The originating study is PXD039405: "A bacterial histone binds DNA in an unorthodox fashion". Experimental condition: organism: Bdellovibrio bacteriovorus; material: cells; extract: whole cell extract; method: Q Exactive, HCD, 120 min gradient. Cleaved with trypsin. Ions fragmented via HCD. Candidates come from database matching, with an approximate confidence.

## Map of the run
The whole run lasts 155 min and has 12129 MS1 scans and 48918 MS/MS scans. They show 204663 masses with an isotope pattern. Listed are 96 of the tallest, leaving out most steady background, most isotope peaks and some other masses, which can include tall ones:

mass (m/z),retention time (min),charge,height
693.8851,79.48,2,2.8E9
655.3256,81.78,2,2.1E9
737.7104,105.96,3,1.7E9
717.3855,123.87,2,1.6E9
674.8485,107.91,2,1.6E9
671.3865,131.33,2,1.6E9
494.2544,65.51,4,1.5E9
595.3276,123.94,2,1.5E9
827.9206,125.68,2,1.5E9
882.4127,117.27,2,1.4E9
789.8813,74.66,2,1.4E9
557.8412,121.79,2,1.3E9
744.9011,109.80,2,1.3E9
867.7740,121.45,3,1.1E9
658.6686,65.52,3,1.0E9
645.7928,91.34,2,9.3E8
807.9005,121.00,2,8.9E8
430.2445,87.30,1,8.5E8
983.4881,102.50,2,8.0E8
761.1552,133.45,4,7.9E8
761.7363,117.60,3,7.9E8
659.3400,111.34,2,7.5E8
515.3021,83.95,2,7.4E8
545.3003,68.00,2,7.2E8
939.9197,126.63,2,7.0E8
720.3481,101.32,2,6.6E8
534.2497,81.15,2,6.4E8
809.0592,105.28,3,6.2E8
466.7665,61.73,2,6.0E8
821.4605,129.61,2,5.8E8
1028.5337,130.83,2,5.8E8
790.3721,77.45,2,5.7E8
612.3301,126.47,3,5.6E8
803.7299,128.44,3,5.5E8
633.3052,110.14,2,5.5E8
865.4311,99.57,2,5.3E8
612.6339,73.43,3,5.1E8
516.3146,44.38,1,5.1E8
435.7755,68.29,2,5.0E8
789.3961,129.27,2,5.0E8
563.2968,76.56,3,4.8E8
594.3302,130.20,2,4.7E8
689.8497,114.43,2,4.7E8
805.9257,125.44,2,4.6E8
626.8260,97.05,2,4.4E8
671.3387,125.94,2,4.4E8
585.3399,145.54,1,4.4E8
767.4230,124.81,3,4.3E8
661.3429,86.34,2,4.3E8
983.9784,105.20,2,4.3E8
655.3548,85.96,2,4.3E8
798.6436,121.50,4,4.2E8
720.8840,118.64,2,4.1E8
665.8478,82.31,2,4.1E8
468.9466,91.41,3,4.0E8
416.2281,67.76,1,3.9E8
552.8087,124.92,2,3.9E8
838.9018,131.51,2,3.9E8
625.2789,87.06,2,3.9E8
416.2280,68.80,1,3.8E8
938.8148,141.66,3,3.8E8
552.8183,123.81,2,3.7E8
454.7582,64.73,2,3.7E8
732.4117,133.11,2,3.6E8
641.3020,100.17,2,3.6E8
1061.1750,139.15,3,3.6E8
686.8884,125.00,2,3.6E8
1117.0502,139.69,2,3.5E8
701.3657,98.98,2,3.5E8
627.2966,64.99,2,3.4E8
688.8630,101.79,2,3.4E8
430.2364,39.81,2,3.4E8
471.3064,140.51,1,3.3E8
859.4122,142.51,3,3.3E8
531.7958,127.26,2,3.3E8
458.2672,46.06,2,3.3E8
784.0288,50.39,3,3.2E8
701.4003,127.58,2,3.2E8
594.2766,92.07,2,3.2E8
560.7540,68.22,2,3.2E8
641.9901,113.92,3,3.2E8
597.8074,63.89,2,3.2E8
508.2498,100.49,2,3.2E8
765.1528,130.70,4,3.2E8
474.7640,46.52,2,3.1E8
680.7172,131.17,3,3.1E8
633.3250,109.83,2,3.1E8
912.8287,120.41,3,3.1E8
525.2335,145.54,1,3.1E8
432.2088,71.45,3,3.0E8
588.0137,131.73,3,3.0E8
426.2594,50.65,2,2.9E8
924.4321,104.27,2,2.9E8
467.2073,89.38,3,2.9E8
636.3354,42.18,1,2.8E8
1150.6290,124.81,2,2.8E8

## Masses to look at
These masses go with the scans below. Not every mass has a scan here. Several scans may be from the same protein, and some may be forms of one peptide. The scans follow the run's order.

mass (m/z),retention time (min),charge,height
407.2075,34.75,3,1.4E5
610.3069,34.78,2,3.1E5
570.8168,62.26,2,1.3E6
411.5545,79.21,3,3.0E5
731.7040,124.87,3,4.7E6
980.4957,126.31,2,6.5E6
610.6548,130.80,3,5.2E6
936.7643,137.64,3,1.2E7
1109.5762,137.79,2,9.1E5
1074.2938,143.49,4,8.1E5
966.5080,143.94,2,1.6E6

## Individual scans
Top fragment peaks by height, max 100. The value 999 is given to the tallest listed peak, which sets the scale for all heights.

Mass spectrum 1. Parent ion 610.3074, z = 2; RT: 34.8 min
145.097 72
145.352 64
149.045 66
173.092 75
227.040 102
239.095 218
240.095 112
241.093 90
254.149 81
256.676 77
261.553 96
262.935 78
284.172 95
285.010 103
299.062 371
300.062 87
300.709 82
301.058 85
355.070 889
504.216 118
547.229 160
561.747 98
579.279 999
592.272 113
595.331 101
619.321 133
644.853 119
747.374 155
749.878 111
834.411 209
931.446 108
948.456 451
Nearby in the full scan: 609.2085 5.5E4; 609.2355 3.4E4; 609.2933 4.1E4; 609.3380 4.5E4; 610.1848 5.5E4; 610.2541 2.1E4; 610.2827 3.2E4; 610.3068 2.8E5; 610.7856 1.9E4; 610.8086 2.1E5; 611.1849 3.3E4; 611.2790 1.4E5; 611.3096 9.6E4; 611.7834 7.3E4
Annotated peaks: 145.097 a2 | 173.092 b2 | 254.149 b3-H2O | 284.172 y2 | 619.321 y5 | 747.374 y6 | 834.411 y7 | 948.456 y8
What it could be: {"ATVNSQAYTHK": "very high"}

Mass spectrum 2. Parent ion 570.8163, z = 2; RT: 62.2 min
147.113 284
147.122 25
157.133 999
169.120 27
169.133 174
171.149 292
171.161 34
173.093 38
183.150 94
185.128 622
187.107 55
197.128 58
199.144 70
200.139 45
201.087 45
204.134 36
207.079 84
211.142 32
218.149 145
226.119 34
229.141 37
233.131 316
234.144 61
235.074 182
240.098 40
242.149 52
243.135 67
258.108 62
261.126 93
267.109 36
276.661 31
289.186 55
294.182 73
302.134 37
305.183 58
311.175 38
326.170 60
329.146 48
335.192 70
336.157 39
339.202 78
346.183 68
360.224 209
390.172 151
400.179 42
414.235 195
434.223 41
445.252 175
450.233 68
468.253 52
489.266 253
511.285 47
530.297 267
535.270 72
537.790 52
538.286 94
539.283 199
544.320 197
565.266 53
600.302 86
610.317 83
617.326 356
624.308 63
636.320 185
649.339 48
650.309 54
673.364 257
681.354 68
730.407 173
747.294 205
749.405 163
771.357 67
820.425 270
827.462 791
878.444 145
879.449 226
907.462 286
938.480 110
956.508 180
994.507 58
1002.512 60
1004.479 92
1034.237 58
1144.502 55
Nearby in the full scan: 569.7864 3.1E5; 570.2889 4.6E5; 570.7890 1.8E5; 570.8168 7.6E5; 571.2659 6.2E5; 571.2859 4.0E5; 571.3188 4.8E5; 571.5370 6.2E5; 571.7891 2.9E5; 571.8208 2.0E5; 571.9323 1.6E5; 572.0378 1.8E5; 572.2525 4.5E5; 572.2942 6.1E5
Annotated peaks: none made
What it could be: unidentified
A peptide near this m/z would explain some peaks: M(ox)LELTAETSK/2 at m/z 569.79, with 147.113 y1 | 234.144 y2 | 261.126 b2 | 335.192 y3 | 390.172 b3 | 535.270 y5 | 636.320 y6 | 749.405 y7 | 878.444 y8

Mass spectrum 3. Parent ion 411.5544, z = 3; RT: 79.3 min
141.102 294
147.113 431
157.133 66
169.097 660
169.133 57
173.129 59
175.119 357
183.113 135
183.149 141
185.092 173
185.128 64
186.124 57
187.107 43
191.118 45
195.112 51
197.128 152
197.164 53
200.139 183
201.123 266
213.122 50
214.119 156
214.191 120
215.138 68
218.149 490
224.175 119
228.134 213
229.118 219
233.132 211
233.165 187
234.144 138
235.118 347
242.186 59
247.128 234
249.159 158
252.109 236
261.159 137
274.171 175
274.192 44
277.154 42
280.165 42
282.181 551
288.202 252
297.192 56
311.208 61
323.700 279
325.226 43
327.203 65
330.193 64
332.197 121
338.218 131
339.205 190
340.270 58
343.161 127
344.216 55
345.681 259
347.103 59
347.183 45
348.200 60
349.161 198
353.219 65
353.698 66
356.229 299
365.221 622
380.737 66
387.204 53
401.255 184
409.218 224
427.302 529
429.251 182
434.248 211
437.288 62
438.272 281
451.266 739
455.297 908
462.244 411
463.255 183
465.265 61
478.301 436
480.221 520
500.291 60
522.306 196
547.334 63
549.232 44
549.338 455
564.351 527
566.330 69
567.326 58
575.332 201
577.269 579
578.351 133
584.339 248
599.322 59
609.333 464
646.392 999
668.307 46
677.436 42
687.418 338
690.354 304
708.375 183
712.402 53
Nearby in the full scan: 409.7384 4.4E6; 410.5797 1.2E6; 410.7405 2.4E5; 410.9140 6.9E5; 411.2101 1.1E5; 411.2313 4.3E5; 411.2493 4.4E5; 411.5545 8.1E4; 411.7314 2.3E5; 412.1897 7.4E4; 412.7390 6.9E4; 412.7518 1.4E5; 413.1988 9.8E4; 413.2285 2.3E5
Annotated peaks: none made
What it could be: unknown

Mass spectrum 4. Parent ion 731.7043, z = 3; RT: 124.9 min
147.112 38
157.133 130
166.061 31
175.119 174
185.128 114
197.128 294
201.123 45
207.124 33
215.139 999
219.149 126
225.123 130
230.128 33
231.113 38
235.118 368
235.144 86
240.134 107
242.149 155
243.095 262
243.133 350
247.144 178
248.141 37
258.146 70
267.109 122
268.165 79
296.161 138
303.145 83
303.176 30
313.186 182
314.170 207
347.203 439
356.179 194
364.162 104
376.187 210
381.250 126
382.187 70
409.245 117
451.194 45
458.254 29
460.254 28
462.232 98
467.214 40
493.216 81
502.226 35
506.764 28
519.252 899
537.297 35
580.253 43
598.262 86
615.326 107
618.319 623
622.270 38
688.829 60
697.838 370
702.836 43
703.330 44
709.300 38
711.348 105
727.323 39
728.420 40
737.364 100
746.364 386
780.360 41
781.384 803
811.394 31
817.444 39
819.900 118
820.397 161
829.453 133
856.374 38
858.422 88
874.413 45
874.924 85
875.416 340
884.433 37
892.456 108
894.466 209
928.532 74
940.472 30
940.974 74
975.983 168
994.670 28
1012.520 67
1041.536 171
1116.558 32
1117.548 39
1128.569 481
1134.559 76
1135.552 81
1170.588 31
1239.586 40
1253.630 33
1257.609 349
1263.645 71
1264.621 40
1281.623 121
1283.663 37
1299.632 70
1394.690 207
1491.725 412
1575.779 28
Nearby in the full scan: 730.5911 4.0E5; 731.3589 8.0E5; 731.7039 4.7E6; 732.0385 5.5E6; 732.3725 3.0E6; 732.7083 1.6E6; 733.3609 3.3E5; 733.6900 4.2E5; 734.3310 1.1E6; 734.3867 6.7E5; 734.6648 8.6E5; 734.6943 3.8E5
Annotated peaks: 157.133 LA-CO internal | 175.119 y1 | 185.128 LA internal | 207.124 PH-CO internal | 215.139 a2 | 225.123 b2-H2O | 235.118 PH internal | 242.149 LQ internal | 243.133 b2 | 267.109 HE internal | 296.161 b3-H2O | 313.186 ALQ internal | 314.170 b3 | 347.203 y3 | 364.162 PHE internal | 382.187 y7-H2O++ | 409.245 b4-H2O | 451.194 PHES internal | 460.254 ALQF internal | 462.232 y4 | 502.226 y5-NH3 | 519.252 y5 | 537.297 b5-H2O | 598.262 PHESF internal | 618.319 y6 | 688.829 y12-H2O++ | 697.838 y12++ | 711.348 PHESFL internal | 737.364 y13-H2O++ | 746.364 y13++ | 781.384 y7 | 811.394 y14-NH3++ | 819.900 y14++ | 820.397 y14++ isotope | 874.924 y15-H2O++ | 875.416 y15-NH3++ | 894.466 y8 | 940.472 y16++ | 975.983 y17++ | 1041.536 y9 | 1128.569 y10 | 1134.559 b10-H2O | 1135.552 b10-NH3 | 1239.586 y11-H2O | 1257.609 y11 | 1281.623 b11-H2O | 1299.632 b11 | 1491.725 y13 | 1575.779 b13
What it could be: {"ELALQFPHESFLYVGDTAR": "very high"}

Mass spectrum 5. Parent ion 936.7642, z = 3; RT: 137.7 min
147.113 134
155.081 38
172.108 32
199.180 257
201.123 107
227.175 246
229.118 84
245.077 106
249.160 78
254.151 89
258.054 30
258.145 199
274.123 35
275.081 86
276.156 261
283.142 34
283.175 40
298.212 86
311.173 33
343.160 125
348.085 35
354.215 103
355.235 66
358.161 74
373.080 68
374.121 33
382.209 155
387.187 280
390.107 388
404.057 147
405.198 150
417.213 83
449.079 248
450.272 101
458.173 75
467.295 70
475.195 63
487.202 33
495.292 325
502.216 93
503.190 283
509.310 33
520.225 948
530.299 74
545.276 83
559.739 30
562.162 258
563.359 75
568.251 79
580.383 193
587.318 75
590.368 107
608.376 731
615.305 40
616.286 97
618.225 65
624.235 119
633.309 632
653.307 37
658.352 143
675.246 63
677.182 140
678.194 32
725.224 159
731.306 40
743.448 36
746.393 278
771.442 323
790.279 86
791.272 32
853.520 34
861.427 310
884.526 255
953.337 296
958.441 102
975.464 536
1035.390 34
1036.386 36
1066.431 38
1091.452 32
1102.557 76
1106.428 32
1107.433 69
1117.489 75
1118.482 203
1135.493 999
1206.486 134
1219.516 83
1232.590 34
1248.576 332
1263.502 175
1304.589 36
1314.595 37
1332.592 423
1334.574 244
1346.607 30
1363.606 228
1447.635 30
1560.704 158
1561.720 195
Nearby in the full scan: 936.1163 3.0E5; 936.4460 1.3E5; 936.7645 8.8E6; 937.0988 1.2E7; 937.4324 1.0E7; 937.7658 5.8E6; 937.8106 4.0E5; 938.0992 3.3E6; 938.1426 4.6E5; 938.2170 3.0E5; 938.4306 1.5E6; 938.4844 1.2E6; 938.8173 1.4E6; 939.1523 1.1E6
Annotated peaks: none made
What it could be: no peptide assigned

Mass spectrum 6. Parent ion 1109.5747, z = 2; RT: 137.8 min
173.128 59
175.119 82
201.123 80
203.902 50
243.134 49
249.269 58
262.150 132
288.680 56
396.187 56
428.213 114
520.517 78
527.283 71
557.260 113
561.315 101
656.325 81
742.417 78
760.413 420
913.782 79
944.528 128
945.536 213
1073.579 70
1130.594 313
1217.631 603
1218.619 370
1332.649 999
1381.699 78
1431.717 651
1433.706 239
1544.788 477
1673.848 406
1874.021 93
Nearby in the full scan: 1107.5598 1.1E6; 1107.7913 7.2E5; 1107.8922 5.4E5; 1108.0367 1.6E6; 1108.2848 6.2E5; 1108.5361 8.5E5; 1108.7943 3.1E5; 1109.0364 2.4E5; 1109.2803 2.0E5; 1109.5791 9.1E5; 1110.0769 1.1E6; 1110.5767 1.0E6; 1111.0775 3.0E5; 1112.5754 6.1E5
Annotated peaks: 173.128 a2 | 175.119 y1 | 201.123 b2 | 243.134 IE internal | 262.150 y2 | 527.283 b6-H2O | 561.315 y4 | 656.325 b7-H2O | 760.413 y6 | 944.528 y8 | 1073.579 y9 | 1130.594 y10 | 1217.631 y11 | 1332.649 y12 | 1431.717 y13 | 1544.788 y14 | 1673.848 y15
What it could be: {"VTGSSIELVDSGEAIAQWLSR": "very high"}

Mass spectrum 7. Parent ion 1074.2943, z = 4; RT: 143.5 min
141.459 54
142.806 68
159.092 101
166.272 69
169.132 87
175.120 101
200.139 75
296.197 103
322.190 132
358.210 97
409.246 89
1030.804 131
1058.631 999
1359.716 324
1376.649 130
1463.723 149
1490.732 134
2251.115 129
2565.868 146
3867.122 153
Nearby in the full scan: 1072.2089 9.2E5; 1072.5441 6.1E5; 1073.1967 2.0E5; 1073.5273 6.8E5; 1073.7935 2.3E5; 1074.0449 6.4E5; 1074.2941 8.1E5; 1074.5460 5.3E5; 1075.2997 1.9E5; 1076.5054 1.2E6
Annotated peaks: 159.092 imm W | 175.120 y1 | 322.190 b3 | 358.210 PLF internal | 1058.631 y9 | 1359.716 y12 | 1463.723 b13
What it could be: {"IHALDPQAQVFDQAC(cam)PLFVPLAEEGWDADPVTNLIVFR as its M+2 isotope": "low"}

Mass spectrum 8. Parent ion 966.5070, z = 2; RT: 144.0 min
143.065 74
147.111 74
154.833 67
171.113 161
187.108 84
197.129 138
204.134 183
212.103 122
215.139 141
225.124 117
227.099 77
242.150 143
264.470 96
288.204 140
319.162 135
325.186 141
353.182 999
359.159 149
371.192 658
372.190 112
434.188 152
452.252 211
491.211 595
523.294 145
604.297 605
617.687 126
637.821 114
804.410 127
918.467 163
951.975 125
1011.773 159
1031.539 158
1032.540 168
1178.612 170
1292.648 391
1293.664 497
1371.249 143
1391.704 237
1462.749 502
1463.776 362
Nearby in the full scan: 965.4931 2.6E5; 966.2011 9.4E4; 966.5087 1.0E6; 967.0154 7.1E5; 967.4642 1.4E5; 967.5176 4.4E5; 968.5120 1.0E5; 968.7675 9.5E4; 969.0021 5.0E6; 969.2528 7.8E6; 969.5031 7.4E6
Annotated peaks: none made
What it could be: no confident match

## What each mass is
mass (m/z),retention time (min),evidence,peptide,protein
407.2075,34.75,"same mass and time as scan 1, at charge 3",ATVNSQAYTHK,murI
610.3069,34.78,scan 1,ATVNSQAYTHK,murI
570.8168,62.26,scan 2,no label,-
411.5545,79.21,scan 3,no label,-
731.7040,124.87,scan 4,ELALQFPHESFLYVGDTAR,murI
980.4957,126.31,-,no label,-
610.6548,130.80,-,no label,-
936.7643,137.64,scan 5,no label,-
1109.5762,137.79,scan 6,VTGSSIELVDSGEAIAQWLSR,murI
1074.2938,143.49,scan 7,IHALDPQAQVFDQAC(cam)PLFVPLAEEGWDADPVTNLIVFR as its M+2 isotope (uncertain),"murI, if the peptide is right"
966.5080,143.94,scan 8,no label,-

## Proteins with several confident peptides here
- Scans 1, 4 and 6: 3 peptides of Glutamate racemase (murI, Q6MM65). These scans cover residues 24-42, 120-130 and 198-218 of its 268 residues. Scan 7 may belong here too.